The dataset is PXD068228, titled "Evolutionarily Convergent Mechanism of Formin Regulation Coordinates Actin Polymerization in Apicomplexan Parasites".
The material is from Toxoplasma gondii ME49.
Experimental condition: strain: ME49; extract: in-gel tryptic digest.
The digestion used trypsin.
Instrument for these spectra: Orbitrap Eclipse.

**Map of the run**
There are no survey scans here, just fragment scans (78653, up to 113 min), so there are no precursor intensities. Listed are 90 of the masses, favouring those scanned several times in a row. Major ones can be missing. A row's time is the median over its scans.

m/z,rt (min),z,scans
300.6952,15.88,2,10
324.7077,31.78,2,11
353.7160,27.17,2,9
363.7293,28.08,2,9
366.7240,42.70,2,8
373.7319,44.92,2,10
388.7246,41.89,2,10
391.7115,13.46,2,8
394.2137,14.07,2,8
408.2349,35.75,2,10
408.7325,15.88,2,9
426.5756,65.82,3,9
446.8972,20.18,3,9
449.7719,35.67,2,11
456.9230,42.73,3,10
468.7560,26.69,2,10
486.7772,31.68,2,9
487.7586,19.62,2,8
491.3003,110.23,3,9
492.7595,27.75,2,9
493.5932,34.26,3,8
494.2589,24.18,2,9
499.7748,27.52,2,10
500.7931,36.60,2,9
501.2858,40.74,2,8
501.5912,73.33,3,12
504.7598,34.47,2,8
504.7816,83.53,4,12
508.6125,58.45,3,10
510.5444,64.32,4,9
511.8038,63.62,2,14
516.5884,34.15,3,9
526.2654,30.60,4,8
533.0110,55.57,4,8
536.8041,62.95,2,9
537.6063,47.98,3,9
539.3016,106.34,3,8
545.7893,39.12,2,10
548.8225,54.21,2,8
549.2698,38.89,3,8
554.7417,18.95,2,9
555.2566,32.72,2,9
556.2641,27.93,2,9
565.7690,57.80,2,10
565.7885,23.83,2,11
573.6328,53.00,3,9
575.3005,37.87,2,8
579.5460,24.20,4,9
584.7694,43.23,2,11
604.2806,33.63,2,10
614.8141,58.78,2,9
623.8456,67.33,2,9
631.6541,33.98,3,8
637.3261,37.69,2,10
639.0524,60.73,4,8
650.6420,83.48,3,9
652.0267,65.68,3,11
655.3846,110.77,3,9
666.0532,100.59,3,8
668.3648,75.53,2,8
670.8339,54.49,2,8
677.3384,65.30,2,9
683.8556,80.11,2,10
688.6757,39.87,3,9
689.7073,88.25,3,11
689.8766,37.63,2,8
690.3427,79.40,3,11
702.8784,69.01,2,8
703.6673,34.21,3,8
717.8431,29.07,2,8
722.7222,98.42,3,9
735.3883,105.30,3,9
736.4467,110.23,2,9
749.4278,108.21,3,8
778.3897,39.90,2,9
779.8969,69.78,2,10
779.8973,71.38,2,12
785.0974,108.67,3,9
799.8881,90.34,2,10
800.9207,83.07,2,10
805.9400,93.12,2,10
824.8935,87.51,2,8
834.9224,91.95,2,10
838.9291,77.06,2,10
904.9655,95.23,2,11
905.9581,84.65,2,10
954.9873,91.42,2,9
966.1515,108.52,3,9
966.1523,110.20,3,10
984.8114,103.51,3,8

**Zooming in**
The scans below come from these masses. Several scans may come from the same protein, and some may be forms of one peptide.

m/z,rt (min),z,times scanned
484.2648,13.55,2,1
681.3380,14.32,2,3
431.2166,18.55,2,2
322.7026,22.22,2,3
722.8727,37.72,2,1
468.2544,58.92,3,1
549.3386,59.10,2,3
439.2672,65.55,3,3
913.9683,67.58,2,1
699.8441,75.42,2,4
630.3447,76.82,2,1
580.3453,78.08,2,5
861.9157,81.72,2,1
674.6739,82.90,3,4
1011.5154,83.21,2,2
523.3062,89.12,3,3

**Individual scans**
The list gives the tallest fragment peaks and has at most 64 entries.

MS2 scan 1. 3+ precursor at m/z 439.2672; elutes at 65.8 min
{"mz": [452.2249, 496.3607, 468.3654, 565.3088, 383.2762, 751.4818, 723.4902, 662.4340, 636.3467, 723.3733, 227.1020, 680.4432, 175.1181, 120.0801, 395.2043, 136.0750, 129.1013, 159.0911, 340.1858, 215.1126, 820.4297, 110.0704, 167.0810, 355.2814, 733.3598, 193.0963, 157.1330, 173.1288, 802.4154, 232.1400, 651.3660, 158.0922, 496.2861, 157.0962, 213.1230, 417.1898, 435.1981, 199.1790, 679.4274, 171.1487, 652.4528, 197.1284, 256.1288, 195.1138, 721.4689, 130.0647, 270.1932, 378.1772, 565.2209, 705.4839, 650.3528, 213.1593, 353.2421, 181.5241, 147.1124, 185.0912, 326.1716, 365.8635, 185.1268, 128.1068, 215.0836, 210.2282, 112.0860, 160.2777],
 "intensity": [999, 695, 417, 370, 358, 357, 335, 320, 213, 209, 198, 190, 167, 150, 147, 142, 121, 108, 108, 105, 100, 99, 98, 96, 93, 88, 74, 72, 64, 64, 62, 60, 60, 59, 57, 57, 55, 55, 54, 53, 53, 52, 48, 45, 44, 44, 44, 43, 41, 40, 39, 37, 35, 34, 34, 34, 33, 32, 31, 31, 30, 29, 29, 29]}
Possible peptides:
1. RLLIPSALGYGR (99%)
From: peptidylprolyl isomerase (TGME49_285850, S8F5H8)
Assigned peaks: {"y_4": 452.2249, "b_4": 496.3607, "a_4": 468.3654, "y_5": 565.3088, "b_3": 383.2762, "b_7": 751.4818, "a_7": 723.4902, "b_6-H2O": 662.4340, "y_6": 636.3467, "y_7": 723.3733, "b_6": 680.4432, "y_1": 175.1181, "y_3": 395.2043, "imm Y": 136.0750, "y_2-NH3": 215.1126, "y_8": 820.4297, "internal PS-H2O": 167.0810, "a_3": 355.2814, "internal AL-CO": 157.1330, "y_8-H2O": 802.4154, "y_2": 232.1400, "y_1-NH3": 158.0922, "internal PS-CO": 157.0962, "y_4-NH3": 435.1981, "a_6": 652.4528, "internal PSA": 256.1288, "b_2": 270.1932, "y_3-NH3": 378.1772, "internal PS": 185.0912, "internal AL": 185.1268, "imm R-NH3": 112.0860}

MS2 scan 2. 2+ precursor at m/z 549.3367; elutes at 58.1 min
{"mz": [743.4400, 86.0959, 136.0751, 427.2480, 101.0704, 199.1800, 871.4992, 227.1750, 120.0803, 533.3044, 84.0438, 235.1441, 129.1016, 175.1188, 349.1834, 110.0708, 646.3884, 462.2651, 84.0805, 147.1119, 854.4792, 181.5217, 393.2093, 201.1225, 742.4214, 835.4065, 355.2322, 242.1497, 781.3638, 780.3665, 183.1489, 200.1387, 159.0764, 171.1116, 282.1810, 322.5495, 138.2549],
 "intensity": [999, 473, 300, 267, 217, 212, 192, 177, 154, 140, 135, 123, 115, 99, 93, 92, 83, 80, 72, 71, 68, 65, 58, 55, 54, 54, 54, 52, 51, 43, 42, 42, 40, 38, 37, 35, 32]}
Possible peptides:
1. LLQPIAISSR (99%)
From: GYF domain-containing protein (TGME49_311880, A0A125YI95)
Assigned peaks: {"y_7": 743.4400, "imm L/I": 86.0959, "y_8-H2O++": 427.2480, "imm Q": 101.0704, "a_2": 199.1800, "y_8": 871.4992, "b_2": 227.1750, "y_5": 533.3044, "imm Q-NH3": 84.0438, "y_1": 175.1188, "y_3": 349.1834, "y_6": 646.3884, "y_4": 462.2651, "y_8-NH3": 854.4792, "internal IS": 201.1225, "b_3": 355.2322, "internal LQ": 242.1497, "internal PIA": 282.1810}

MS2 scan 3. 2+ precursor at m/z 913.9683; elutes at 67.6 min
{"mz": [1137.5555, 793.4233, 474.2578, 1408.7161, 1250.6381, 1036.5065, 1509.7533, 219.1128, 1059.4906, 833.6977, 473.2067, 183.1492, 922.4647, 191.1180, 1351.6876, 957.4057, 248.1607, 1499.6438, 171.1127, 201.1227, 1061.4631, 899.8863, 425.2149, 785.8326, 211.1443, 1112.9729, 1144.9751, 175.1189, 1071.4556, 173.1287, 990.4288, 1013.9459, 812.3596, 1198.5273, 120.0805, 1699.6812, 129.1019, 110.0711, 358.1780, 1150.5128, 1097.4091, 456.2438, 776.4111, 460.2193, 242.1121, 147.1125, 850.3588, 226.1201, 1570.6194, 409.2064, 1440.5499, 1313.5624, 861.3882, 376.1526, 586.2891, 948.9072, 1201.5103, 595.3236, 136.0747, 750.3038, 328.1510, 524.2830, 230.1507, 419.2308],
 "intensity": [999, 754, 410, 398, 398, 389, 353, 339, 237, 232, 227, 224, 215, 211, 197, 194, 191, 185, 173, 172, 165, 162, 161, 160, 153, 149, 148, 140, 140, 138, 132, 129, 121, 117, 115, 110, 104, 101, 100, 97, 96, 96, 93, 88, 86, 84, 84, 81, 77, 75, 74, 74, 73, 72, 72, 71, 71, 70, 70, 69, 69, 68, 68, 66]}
Possible peptides:
1. AFVTGTITNEPTAVSYR (99%)
From: GYF domain-containing protein (TGME49_311880, A0A125YI95)
Assigned peaks: {"y_10": 1137.5555, "y_7": 793.4233, "y_13": 1408.7161, "y_11": 1250.6381, "y_9": 1036.5065, "y_14": 1509.7533, "b_2": 219.1128, "y_8": 922.4647, "a_2": 191.1180, "y_12": 1351.6876, "internal VT": 201.1227, "y_3": 425.2149, "y_1": 175.1189, "internal VT-CO": 173.1287, "imm F": 120.0805, "internal PTAVS": 456.2438, "y_5": 595.3236, "imm Y": 136.0747, "internal EPT": 328.1510, "y_4": 524.2830, "b_4": 419.2308}
Another precursor seems to contribute: IGAPLM(+15.99)DIDVEAGEDHAEEEEPETK, charge 3, m/z 914.08; its peaks: y_1 147.1125, b_2 171.1127, y_2 248.1607, y_4 474.2578, y_7 861.3882, y_8 990.4288, y_9 1061.4631, y_10 1198.5273

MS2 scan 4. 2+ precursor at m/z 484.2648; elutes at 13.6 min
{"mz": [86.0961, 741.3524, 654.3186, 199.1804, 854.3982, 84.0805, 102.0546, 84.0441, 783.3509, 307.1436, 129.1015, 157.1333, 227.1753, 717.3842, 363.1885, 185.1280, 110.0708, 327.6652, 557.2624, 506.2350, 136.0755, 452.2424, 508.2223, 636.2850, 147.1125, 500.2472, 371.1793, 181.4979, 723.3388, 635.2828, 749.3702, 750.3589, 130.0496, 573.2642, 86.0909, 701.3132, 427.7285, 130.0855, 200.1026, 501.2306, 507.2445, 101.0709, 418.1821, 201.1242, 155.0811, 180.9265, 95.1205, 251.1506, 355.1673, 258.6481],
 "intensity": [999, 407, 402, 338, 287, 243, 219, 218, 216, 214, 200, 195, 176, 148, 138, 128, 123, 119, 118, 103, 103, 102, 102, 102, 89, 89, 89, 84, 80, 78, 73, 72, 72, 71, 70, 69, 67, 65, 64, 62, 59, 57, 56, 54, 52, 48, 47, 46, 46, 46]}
Possible peptides:
1. LLSPGHTDK (99%)
From: peptidylprolyl isomerase (TGME49_285850, S8F5H8)
Assigned peaks: {"imm L/I": 86.0961, "y_7": 741.3524, "y_6": 654.3186, "a_2": 199.1804, "imm K-NH3": 84.0805, "y_1-H2O": 129.1015, "b_2": 227.1753, "y_3": 363.1885, "imm H": 110.0708, "y_6++": 327.6652, "y_5": 557.2624, "y_1": 147.1125, "y_4": 500.2472, "y_7++": 371.1793, "y_7-H2O": 723.3388, "y_8++": 427.7285, "y_1-NH3": 130.0855, "internal LS": 201.1242, "internal PG": 155.0811}
Another precursor seems to contribute: KEDQAELEAQC(+57.02)K, charge 3, m/z 483.56; its peaks: y_2 307.1436, b_4 501.2306, y_4 506.2350, y_5 635.2828, b_6 701.3132

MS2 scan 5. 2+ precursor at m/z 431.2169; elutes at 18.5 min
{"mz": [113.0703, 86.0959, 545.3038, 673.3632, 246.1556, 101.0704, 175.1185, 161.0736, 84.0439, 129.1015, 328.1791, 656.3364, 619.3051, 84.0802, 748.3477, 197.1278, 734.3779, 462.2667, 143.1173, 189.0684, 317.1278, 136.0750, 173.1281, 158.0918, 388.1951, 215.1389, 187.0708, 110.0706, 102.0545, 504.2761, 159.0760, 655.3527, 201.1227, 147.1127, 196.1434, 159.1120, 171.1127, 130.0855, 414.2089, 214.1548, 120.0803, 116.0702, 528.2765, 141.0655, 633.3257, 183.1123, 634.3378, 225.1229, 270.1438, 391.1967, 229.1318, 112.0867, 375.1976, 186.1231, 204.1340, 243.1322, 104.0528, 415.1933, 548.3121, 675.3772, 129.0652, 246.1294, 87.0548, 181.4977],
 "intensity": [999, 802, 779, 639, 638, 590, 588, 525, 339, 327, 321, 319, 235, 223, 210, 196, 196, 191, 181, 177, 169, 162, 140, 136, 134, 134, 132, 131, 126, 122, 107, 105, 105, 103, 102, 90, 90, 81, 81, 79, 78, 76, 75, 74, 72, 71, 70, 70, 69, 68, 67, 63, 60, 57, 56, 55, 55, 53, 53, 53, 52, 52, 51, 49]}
Possible peptides:
1. GMQLGEAR (99%)
From: peptidylprolyl isomerase (TGME49_285850, S8F5H8)
Assigned peaks: {"imm L/I": 86.0959, "y_5": 545.3038, "y_6": 673.3632, "y_2": 246.1556, "imm Q": 101.0704, "y_1": 175.1185, "a_2": 161.0736, "imm E-H2O": 84.0439, "y_6-H2O++": 328.1791, "y_6-NH3": 656.3364, "internal LG-CO": 143.1173, "b_2": 189.0684, "b_3": 317.1278, "y_1-NH3": 158.0918, "internal GE": 187.0708, "imm E": 102.0545, "internal GE-CO": 159.0760, "y_6-H2O": 655.3527, "internal LG": 171.1127, "y_4-H2O": 414.2089, "y_5-NH3": 528.2765, "y_2-NH3": 229.1318, "imm R-NH3": 112.0867, "y_3": 375.1976, "imm M": 104.0528, "y_4-NH3": 415.1933}

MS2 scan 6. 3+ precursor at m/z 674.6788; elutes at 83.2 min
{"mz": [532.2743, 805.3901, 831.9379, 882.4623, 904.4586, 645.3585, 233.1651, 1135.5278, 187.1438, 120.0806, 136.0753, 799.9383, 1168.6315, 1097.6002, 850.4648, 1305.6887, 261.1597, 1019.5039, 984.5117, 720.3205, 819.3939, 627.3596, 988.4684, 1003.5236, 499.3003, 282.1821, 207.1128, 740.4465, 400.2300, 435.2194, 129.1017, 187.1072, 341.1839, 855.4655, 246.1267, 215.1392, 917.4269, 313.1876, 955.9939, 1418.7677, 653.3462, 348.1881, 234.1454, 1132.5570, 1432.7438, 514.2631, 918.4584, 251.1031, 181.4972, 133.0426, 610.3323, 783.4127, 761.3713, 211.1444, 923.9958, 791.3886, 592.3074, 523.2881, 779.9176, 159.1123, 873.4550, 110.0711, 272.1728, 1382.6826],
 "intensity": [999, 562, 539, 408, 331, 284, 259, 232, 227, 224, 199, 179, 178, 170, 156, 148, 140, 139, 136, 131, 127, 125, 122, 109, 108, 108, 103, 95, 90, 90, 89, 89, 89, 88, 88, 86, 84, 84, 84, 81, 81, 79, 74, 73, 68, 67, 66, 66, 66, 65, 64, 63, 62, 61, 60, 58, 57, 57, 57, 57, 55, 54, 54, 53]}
Possible peptides:
1. VSLPSGVSYEVVC(+57.02)LPSGGSK (99%)
From: peptidylprolyl isomerase (TGME49_285850, S8F5H8)
Assigned peaks: {"y_6": 532.2743, "y_8": 805.3901, "y_9": 904.4586, "y_7": 645.3585, "imm Y": 136.0753, "b_10": 1019.5039, "y_10": 1003.5236, "b_3-H2O": 282.1821, "y_5": 435.2194, "y_1-H2O": 129.1017, "b_2": 187.1072, "internal PSGV": 341.1839, "y_4": 348.1881, "y_2": 234.1454, "y_11": 1132.5570, "y_6-H2O": 514.2631, "y_18++": 918.4584, "imm C(cam)": 133.0426, "y_15-NH3++": 761.3713, "b_6-H2O": 523.2881, "a_2": 159.1123, "y_13": 1382.6826}
Another precursor seems to contribute: IFTPM(+15.99)LHALEDLQVQPR, charge 3, m/z 675.36; its peaks: b_2 261.1597, y_2 272.1728, y_3 400.2300, y_4 499.3003, y_5 627.3596, y_6 740.4465, y_7 855.4655, y_8 984.5117, y_9 1097.6002, y_10 1168.6315, y_11 1305.6887, y_12 1418.7677

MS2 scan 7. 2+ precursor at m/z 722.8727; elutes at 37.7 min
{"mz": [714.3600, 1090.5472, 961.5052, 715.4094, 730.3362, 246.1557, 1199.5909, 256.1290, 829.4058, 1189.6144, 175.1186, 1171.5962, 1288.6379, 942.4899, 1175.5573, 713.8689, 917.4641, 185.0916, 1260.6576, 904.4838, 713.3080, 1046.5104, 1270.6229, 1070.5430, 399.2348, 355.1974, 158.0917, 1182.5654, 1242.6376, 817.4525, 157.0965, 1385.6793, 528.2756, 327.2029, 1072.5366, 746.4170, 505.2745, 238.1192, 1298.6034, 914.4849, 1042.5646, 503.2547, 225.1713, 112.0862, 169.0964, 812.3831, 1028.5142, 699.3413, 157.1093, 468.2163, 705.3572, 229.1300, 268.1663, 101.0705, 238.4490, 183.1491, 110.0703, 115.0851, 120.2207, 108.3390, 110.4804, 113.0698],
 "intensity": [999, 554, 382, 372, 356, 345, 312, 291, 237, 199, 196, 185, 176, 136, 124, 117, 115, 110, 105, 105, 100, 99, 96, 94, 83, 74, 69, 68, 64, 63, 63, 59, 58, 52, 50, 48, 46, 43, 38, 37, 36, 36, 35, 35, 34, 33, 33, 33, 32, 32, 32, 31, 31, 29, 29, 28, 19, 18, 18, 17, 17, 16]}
Possible peptides:
1. SPAVEGSAQLSVGSR (99%)
From: peptidylprolyl isomerase (TGME49_285850, S8F5H8)
Assigned peaks: {"p-NH3++": 714.3600, "y_11": 1090.5472, "y_10": 961.5052, "b_3": 256.1290, "y_12": 1189.6144, "y_1": 175.1186, "y_12-H2O": 1171.5962, "p-H2O++": 713.8689, "b_2": 185.0916, "y_13": 1260.6576, "y_9": 904.4838, "b_14": 1270.6229, "b_4": 355.1974, "y_1-NH3": 158.0917, "y_13-H2O": 1242.6376, "y_8": 817.4525, "a_2": 157.0965, "a_4": 327.2029, "y_11-H2O": 1072.5366, "y_7": 746.4170, "y_5": 505.2745, "b_3-H2O": 238.1192, "imm R-NH3": 112.0862, "internal PA": 169.0964, "y_1-H2O": 157.1093, "internal PAV": 268.1663, "imm Q": 101.0705}

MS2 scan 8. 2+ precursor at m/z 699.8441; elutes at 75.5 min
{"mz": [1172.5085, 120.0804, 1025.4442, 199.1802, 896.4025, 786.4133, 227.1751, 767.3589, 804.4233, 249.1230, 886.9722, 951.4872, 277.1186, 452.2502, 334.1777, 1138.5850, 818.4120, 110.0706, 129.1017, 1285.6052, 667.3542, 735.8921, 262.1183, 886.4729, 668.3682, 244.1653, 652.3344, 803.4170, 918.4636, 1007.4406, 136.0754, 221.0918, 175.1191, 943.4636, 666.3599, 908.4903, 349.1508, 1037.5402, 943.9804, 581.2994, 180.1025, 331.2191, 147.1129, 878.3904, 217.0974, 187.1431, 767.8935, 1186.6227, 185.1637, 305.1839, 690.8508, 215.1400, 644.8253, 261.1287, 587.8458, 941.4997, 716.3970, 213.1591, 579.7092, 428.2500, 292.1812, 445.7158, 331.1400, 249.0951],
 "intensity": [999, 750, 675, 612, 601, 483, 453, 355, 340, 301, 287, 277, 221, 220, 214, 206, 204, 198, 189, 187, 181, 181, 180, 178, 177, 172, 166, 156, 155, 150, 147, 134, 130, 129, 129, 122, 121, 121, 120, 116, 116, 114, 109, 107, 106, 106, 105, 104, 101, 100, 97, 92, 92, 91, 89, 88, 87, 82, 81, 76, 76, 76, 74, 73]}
Possible peptides:
1. LLFEEDAEFSAK (99%)
From: peptidylprolyl isomerase (TGME49_285850, S8F5H8)
Assigned peaks: {"y_10": 1172.5085, "imm F": 120.0804, "y_9": 1025.4442, "a_2": 199.1802, "y_8": 896.4025, "b_2": 227.1751, "y_7": 767.3589, "internal FE-CO": 249.1230, "internal FE": 277.1186, "y_4": 452.2502, "y_1-H2O": 129.1017, "y_11": 1285.6052, "y_6": 652.3344, "y_9-H2O": 1007.4406, "y_5": 581.2994, "y_1": 147.1129, "y_8-H2O": 878.3904, "y_3": 305.1839, "p-H2O++": 690.8508}

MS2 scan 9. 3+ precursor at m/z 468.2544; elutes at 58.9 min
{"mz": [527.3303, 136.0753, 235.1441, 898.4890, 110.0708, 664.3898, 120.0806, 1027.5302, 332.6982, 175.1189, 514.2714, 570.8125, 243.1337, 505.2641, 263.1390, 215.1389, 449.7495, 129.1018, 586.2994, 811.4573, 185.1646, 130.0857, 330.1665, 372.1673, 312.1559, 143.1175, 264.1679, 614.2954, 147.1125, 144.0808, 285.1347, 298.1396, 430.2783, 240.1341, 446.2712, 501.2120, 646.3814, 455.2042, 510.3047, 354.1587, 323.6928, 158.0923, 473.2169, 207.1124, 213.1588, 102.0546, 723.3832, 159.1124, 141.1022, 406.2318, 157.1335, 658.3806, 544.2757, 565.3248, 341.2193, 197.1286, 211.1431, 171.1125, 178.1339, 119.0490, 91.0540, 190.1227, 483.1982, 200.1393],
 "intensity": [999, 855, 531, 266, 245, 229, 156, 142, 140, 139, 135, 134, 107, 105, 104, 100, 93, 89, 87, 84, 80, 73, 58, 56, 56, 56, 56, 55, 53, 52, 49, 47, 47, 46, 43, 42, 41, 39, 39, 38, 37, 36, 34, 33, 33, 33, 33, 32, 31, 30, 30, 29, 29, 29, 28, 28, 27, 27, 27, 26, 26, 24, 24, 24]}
Possible peptides:
1. YVIESFHPAAIR (99%)
From: GYF domain-containing protein (TGME49_311880, A0A125YI95)
Assigned peaks: {"y_5": 527.3303, "imm Y": 136.0753, "a_2": 235.1441, "y_8": 898.4890, "imm H": 110.0708, "y_6": 664.3898, "imm F": 120.0806, "y_9": 1027.5302, "y_6++": 332.6982, "y_1": 175.1189, "y_9++": 514.2714, "y_10++": 570.8125, "internal IE": 243.1337, "b_4": 505.2641, "b_2": 263.1390, "internal IE-CO": 215.1389, "y_8++": 449.7495, "y_7": 811.4573, "internal VI-CO": 185.1646, "internal IES": 330.1665, "internal SFH": 372.1673, "internal IES-H2O": 312.1559, "y_5++": 264.1679, "internal FH": 285.1347, "y_4": 430.2783, "internal PAA": 240.1341, "internal ESFH": 501.2120, "y_5-NH3": 510.3047, "internal SFH-H2O": 354.1587, "y_1-NH3": 158.0923, "internal VI": 213.1588, "imm E": 102.0546, "y_7++": 406.2318}

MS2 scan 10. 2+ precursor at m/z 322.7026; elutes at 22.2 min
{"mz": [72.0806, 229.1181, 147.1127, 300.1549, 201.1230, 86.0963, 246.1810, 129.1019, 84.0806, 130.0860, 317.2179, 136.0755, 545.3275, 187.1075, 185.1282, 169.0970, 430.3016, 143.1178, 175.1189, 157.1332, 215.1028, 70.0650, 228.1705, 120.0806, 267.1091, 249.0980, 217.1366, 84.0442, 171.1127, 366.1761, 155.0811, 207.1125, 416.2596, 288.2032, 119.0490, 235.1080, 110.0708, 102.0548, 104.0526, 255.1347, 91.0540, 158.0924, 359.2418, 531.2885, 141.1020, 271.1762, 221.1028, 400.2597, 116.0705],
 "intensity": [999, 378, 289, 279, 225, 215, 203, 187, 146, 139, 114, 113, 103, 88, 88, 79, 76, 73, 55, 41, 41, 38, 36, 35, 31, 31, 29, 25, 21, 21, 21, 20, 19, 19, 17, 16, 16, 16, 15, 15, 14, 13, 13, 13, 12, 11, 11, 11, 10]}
Possible peptides: none found

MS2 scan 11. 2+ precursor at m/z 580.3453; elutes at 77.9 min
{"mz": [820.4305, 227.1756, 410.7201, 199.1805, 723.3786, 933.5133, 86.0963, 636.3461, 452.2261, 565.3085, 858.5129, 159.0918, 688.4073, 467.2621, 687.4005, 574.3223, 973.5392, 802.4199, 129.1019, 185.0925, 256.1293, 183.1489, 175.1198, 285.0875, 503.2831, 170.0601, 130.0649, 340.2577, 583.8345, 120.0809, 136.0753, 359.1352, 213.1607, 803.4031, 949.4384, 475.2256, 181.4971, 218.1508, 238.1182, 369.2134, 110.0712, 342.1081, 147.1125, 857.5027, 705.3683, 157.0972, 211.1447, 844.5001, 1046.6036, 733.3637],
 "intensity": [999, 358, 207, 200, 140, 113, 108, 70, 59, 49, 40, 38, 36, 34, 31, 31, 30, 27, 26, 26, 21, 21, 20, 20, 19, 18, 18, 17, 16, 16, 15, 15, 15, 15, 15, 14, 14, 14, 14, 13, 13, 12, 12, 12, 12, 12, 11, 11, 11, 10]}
Relative to scan 1, this peptide measures about 156.10 Da lighter. Recurring here: that scan's y_1, y_4, y_5, y_6, y_7 and y_8. Moved by the same mass: scan 1's b_3 to 227.1756 (b_2 here), b_4 to 340.2577 (b_3 here).
Possible peptides:
1. LLIPSALGYGR (99%)
From: peptidylprolyl isomerase (TGME49_285850, S8F5H8)
Assigned peaks: {"y_8": 820.4305, "b_2": 227.1756, "y_8++": 410.7201, "a_2": 199.1805, "y_7": 723.3786, "y_9": 933.5133, "imm L/I": 86.0963, "y_6": 636.3461, "y_4": 452.2261, "y_5": 565.3085, "y_9++": 467.2621, "y_8-H2O": 802.4199, "internal PS": 185.0925, "internal PSA": 256.1293, "internal IP-CO": 183.1489, "y_1": 175.1198, "b_3": 340.2577, "imm Y": 136.0753, "y_8-NH3": 803.4031, "internal PSA-H2O": 238.1182, "internal IPSA": 369.2134, "y_7-H2O": 705.3683, "internal PS-CO": 157.0972, "internal IP": 211.1447, "y_10": 1046.6036}

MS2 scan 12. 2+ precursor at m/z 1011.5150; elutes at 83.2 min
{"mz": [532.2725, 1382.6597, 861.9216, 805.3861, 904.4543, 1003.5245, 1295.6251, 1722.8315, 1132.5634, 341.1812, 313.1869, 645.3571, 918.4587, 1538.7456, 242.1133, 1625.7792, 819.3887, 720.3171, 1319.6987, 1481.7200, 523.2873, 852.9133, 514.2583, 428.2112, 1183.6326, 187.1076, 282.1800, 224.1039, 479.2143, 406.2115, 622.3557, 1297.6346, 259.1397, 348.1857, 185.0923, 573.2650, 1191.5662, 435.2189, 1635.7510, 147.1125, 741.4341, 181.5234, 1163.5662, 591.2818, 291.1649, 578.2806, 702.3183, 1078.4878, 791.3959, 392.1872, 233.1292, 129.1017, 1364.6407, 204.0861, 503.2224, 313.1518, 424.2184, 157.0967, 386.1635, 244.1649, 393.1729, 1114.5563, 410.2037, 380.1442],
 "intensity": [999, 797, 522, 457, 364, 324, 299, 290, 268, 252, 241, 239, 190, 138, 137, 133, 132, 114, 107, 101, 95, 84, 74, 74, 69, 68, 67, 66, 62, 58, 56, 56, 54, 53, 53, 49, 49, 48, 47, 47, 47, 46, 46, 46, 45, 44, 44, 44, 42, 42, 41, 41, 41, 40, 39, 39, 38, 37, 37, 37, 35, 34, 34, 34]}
Same neutral mass as scan 6, in a different charge state and at about the same time. Recurring here: that scan's y_6, y_7, y_8, y_9, y_10, y_11, y_13 and y_18++.
Possible peptides:
1. VSLPSGVSYEVVC(+57.02)LPSGGSK (99%)
From: peptidylprolyl isomerase (TGME49_285850, S8F5H8)
Assigned peaks: {"y_6": 532.2725, "y_13": 1382.6597, "y_17++": 861.9216, "y_8": 805.3861, "y_9": 904.4543, "y_10": 1003.5245, "y_12": 1295.6251, "y_17": 1722.8315, "y_11": 1132.5634, "internal PSGV": 341.1812, "y_7": 645.3571, "y_18++": 918.4587, "y_15": 1538.7456, "internal PSG": 242.1133, "y_16": 1625.7792, "y_14": 1481.7200, "b_6-H2O": 523.2873, "y_17-H2O++": 852.9133, "y_6-H2O": 514.2583, "internal PSGVS": 428.2112, "b_2": 187.1076, "b_3-H2O": 282.1800, "internal PSG-H2O": 224.1039, "internal VSYE": 479.2143, "b_7-H2O": 622.3557, "y_4": 348.1857, "internal PS": 185.0923, "y_5": 435.2189, "y_1": 147.1125, "y_3": 291.1649, "y_1-H2O": 129.1017, "y_13-H2O": 1364.6407, "internal GV": 157.0967, "internal PSGGS": 386.1635, "y_11-H2O": 1114.5563, "internal SYE": 380.1442}

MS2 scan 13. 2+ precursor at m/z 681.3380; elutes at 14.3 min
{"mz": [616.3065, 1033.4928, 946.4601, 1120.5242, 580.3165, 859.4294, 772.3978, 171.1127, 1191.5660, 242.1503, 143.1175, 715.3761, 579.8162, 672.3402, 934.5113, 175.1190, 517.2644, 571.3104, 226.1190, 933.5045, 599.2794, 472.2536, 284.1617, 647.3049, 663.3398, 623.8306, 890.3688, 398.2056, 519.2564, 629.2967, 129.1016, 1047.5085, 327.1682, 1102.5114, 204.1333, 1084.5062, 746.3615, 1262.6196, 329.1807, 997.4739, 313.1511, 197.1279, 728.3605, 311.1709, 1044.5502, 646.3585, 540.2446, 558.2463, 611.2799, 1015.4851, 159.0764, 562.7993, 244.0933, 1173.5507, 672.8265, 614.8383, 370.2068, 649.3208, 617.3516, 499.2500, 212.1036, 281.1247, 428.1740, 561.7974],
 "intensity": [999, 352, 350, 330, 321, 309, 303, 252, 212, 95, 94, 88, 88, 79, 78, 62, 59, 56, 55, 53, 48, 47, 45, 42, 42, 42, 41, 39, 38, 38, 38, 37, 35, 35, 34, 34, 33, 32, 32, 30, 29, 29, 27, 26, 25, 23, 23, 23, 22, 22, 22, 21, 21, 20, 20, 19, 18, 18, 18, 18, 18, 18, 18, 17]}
Possible peptides:
1. VAASSSSGVPSQER (99%)
From: peptidylprolyl isomerase (TGME49_285850, S8F5H8)
Assigned peaks: {"y_5": 616.3065, "y_10": 1033.4928, "y_9": 946.4601, "y_11": 1120.5242, "y_8": 859.4294, "y_7": 772.3978, "b_2": 171.1127, "y_12": 1191.5660, "b_3": 242.1503, "a_2": 143.1175, "y_6": 715.3761, "p-H2O++": 672.3402, "y_1": 175.1190, "y_5-NH3": 599.2794, "internal VPS": 284.1617, "b_8": 647.3049, "b_5-H2O": 398.2056, "y_4": 519.2564, "b_8-H2O": 629.2967, "y_11-H2O": 1102.5114, "b_9": 746.3615, "b_4": 329.1807, "internal PSQ": 313.1511, "internal VP": 197.1279, "b_9-H2O": 728.3605, "b_4-H2O": 311.1709, "y_10-H2O": 1015.4851, "internal AS": 159.0764, "y_12-H2O": 1173.5507, "p-NH3++": 672.8265}

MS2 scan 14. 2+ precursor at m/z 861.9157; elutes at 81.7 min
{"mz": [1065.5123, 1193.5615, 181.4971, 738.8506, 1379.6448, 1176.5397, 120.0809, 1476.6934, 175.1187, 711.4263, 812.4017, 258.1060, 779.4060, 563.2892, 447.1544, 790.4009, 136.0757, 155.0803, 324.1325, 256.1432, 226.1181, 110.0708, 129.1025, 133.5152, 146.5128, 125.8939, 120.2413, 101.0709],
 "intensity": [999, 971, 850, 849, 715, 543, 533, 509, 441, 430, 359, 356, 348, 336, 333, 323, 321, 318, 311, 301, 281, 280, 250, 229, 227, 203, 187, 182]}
Possible peptides:
1. VFPWQGNDQFTVER (90%)
From: GYF domain-containing protein (TGME49_311880, A0A125YI95)
Assigned peaks: {"y_9": 1065.5123, "y_10": 1193.5615, "y_12++": 738.8506, "y_11": 1379.6448, "y_10-NH3": 1176.5397, "imm F": 120.0809, "y_12": 1476.6934, "y_1": 175.1187, "y_6": 779.4060, "imm Q": 101.0709}

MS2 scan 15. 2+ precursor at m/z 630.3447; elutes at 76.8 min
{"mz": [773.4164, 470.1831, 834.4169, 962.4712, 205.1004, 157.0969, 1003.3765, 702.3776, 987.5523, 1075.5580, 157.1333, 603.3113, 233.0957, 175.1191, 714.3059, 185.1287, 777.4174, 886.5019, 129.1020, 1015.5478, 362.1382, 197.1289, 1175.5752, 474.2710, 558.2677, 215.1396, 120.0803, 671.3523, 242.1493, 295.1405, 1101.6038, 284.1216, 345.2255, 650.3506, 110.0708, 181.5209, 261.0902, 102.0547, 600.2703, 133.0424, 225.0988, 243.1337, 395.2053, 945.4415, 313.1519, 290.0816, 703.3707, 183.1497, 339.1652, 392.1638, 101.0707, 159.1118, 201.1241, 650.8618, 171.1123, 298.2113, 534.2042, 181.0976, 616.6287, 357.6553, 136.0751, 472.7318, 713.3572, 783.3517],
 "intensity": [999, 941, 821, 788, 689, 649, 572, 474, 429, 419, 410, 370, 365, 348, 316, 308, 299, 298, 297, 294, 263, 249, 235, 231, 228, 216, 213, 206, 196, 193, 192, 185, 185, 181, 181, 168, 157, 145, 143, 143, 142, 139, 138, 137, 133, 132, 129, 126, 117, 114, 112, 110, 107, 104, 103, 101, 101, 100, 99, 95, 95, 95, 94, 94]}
Possible peptides:
1. AIIQYIYGYR (99%)
From: GYF domain-containing protein (TGME49_311880, A0A125YI95)
Assigned peaks: {"y_6": 834.4169, "y_7": 962.4712, "y_8": 1075.5580, "a_2": 157.1333, "y_1": 175.1191, "b_2": 185.1287, "y_4": 558.2677, "y_5": 671.3523, "y_3": 395.2053, "y_7-NH3": 945.4415, "imm Q": 101.0707, "b_3": 298.2113, "imm Y": 136.0751}

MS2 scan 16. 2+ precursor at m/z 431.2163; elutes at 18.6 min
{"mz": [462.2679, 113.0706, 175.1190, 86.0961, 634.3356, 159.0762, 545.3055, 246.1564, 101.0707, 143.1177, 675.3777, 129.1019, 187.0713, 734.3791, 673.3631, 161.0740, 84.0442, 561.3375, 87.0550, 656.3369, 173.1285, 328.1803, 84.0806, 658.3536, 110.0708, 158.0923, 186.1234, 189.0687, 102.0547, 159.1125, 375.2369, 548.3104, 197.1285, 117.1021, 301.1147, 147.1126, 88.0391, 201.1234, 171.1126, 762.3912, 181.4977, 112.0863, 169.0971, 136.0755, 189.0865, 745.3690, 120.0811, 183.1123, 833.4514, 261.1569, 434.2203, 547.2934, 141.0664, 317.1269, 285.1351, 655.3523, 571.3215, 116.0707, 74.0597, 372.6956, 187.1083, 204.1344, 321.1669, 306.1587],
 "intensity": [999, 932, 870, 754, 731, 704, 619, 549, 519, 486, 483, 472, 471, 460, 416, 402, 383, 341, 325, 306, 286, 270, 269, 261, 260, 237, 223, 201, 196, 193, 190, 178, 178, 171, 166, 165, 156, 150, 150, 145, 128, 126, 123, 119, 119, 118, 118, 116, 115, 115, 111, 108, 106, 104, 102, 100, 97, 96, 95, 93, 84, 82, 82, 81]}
The same precursor as scan 5 and at about the same time. The peaks in common include that scan's b_2, b_3, y_1, y_2, y_5 and y_6.
Possible peptides:
1. GMQLGEAR (95%)
From: peptidylprolyl isomerase (TGME49_285850, S8F5H8)
Assigned peaks: {"y_1": 175.1190, "imm L/I": 86.0961, "y_5": 545.3055, "y_2": 246.1564, "imm Q": 101.0707, "y_6": 673.3631, "a_2": 161.0740, "imm E-H2O": 84.0442, "y_6-NH3": 656.3369, "y_6-H2O++": 328.1803, "y_1-NH3": 158.0923, "b_2": 189.0687, "imm E": 102.0547, "imm R-NH3": 112.0863, "b_3": 317.1269, "y_6-H2O": 655.3523}

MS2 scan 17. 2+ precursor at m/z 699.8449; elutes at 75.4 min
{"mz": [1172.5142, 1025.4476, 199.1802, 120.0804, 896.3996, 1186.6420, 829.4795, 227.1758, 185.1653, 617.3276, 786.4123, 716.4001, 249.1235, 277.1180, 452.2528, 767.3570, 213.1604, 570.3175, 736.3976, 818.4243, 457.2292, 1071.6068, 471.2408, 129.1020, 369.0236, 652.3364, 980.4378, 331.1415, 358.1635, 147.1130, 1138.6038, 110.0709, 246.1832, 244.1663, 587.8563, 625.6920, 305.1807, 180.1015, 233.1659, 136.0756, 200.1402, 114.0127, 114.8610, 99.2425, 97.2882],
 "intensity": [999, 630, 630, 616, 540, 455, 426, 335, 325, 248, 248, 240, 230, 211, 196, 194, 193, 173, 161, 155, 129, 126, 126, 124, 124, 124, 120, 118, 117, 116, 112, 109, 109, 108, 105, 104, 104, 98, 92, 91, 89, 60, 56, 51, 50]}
Same precursor as scan 8 and at about the same time. Shared peaks include that scan's y_1, y_3, y_4, y_6, y_7, y_8, y_9 and y_10.
Possible peptides:
1. LLFEEDAEFSAK (99%)
From: peptidylprolyl isomerase (TGME49_285850, S8F5H8)
Assigned peaks: {"y_10": 1172.5142, "y_9": 1025.4476, "a_2": 199.1802, "imm F": 120.0804, "y_8": 896.3996, "b_2": 227.1758, "internal FE-CO": 249.1235, "internal FE": 277.1180, "y_4": 452.2528, "y_7": 767.3570, "y_1-H2O": 129.1020, "y_6": 652.3364, "y_1": 147.1130, "y_3": 305.1807, "y_2-H2O": 200.1402}
Another precursor seems to contribute: IVDEILVNAADVK, charge 2, m/z 699.90; its peaks: b_2 213.1604, y_2 246.1832, b_4 457.2292, b_5 570.3175, y_6 617.3276, y_7 716.4001, y_8 829.4795, y_10 1071.6068

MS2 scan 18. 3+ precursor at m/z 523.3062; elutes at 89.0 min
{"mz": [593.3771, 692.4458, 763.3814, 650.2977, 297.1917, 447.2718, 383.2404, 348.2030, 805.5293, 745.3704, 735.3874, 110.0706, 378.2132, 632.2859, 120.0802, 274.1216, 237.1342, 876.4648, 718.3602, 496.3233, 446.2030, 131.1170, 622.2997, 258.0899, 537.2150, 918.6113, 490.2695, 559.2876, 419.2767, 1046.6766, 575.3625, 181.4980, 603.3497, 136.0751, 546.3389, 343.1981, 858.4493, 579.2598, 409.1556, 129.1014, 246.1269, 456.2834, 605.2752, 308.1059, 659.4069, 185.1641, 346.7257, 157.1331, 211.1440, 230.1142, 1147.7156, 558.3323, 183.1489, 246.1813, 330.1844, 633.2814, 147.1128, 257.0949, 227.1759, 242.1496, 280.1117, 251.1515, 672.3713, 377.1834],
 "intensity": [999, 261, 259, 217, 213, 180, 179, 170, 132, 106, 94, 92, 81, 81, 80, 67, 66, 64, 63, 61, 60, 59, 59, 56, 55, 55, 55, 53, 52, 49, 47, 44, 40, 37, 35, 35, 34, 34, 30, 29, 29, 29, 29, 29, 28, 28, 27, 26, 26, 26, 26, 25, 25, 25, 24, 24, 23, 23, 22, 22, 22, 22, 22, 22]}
Possible peptides:
1. LC(+57.02)FTGALLVPLHVK (99%)
From: peptidylprolyl isomerase (TGME49_285850, S8F5H8)
Assigned peaks: {"y_5": 593.3771, "y_6": 692.4458, "b_7": 763.3814, "b_6": 650.2977, "y_5++": 297.1917, "internal VPLH": 447.2718, "y_3": 383.2404, "internal PLH": 348.2030, "y_7": 805.5293, "b_7-H2O": 745.3704, "a_7": 735.3874, "imm H": 110.0706, "b_6-H2O": 632.2859, "imm F": 120.0802, "b_2": 274.1216, "internal HV": 237.1342, "b_8": 876.4648, "y_4": 496.3233, "a_6": 622.2997, "y_8": 918.6113, "y_10": 1046.6766, "internal TGAL": 343.1981, "b_8-H2O": 858.4493, "b_5": 579.2598, "internal C(+57.02)FT": 409.1556, "y_1-H2O": 129.1014, "a_2": 246.1269, "internal C(+57.02)F": 308.1059, "y_6++": 346.7257, "internal PL": 211.1440, "internal TGA": 230.1142, "y_11": 1147.7156, "internal PL-CO": 183.1489, "y_2": 246.1813, "y_1": 147.1128, "internal LL": 227.1759, "internal GAL": 242.1496, "internal C(+57.02)F-CO": 280.1117, "internal LH": 251.1515, "internal FTGA": 377.1834}

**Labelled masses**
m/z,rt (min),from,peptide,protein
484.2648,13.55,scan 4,LLSPGHTDK,peptidylprolyl isomerase (S8F5H8)
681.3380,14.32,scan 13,VAASSSSGVPSQER,peptidylprolyl isomerase (S8F5H8)
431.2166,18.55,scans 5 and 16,GMQLGEAR,peptidylprolyl isomerase (S8F5H8)
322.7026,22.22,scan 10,unlabelled,-
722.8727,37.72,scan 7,SPAVEGSAQLSVGSR,peptidylprolyl isomerase (S8F5H8)
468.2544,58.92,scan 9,YVIESFHPAAIR,GYF domain-containing protein (A0A125YI95)
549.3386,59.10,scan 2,LLQPIAISSR,GYF domain-containing protein (A0A125YI95)
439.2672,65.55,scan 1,RLLIPSALGYGR,peptidylprolyl isomerase (S8F5H8)
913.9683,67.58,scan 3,AFVTGTITNEPTAVSYR,GYF domain-containing protein (A0A125YI95)
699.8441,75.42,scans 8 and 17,LLFEEDAEFSAK,peptidylprolyl isomerase (S8F5H8)
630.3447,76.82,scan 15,AIIQYIYGYR,GYF domain-containing protein (A0A125YI95)
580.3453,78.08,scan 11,LLIPSALGYGR,peptidylprolyl isomerase (S8F5H8)
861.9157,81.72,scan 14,VFPWQGNDQFTVER,GYF domain-containing protein (A0A125YI95)
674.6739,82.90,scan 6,VSLPSGVSYEVVC(+57.02)LPSGGSK,peptidylprolyl isomerase (S8F5H8)
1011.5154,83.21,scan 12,VSLPSGVSYEVVC(+57.02)LPSGGSK,peptidylprolyl isomerase (S8F5H8)
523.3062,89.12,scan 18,LC(+57.02)FTGALLVPLHVK,peptidylprolyl isomerase (S8F5H8)

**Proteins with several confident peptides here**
- Scans 1, 4, 5, 6, 7, 8, 11, 12, 13, 16, 17 and 18: 9 peptides of peptidylprolyl isomerase (TGME49_285850, S8F5H8). These scans cover residues 26-39, 80-100, 253-266, 301-335 and 386-405 of its 428 residues.
- Scans 2, 3, 9, 14 and 15: 5 peptides of GYF domain-containing protein (TGME49_311880, A0A125YI95). These scans cover residues 4-13, 283-304, 523-536 and 617-633 of its 728 residues.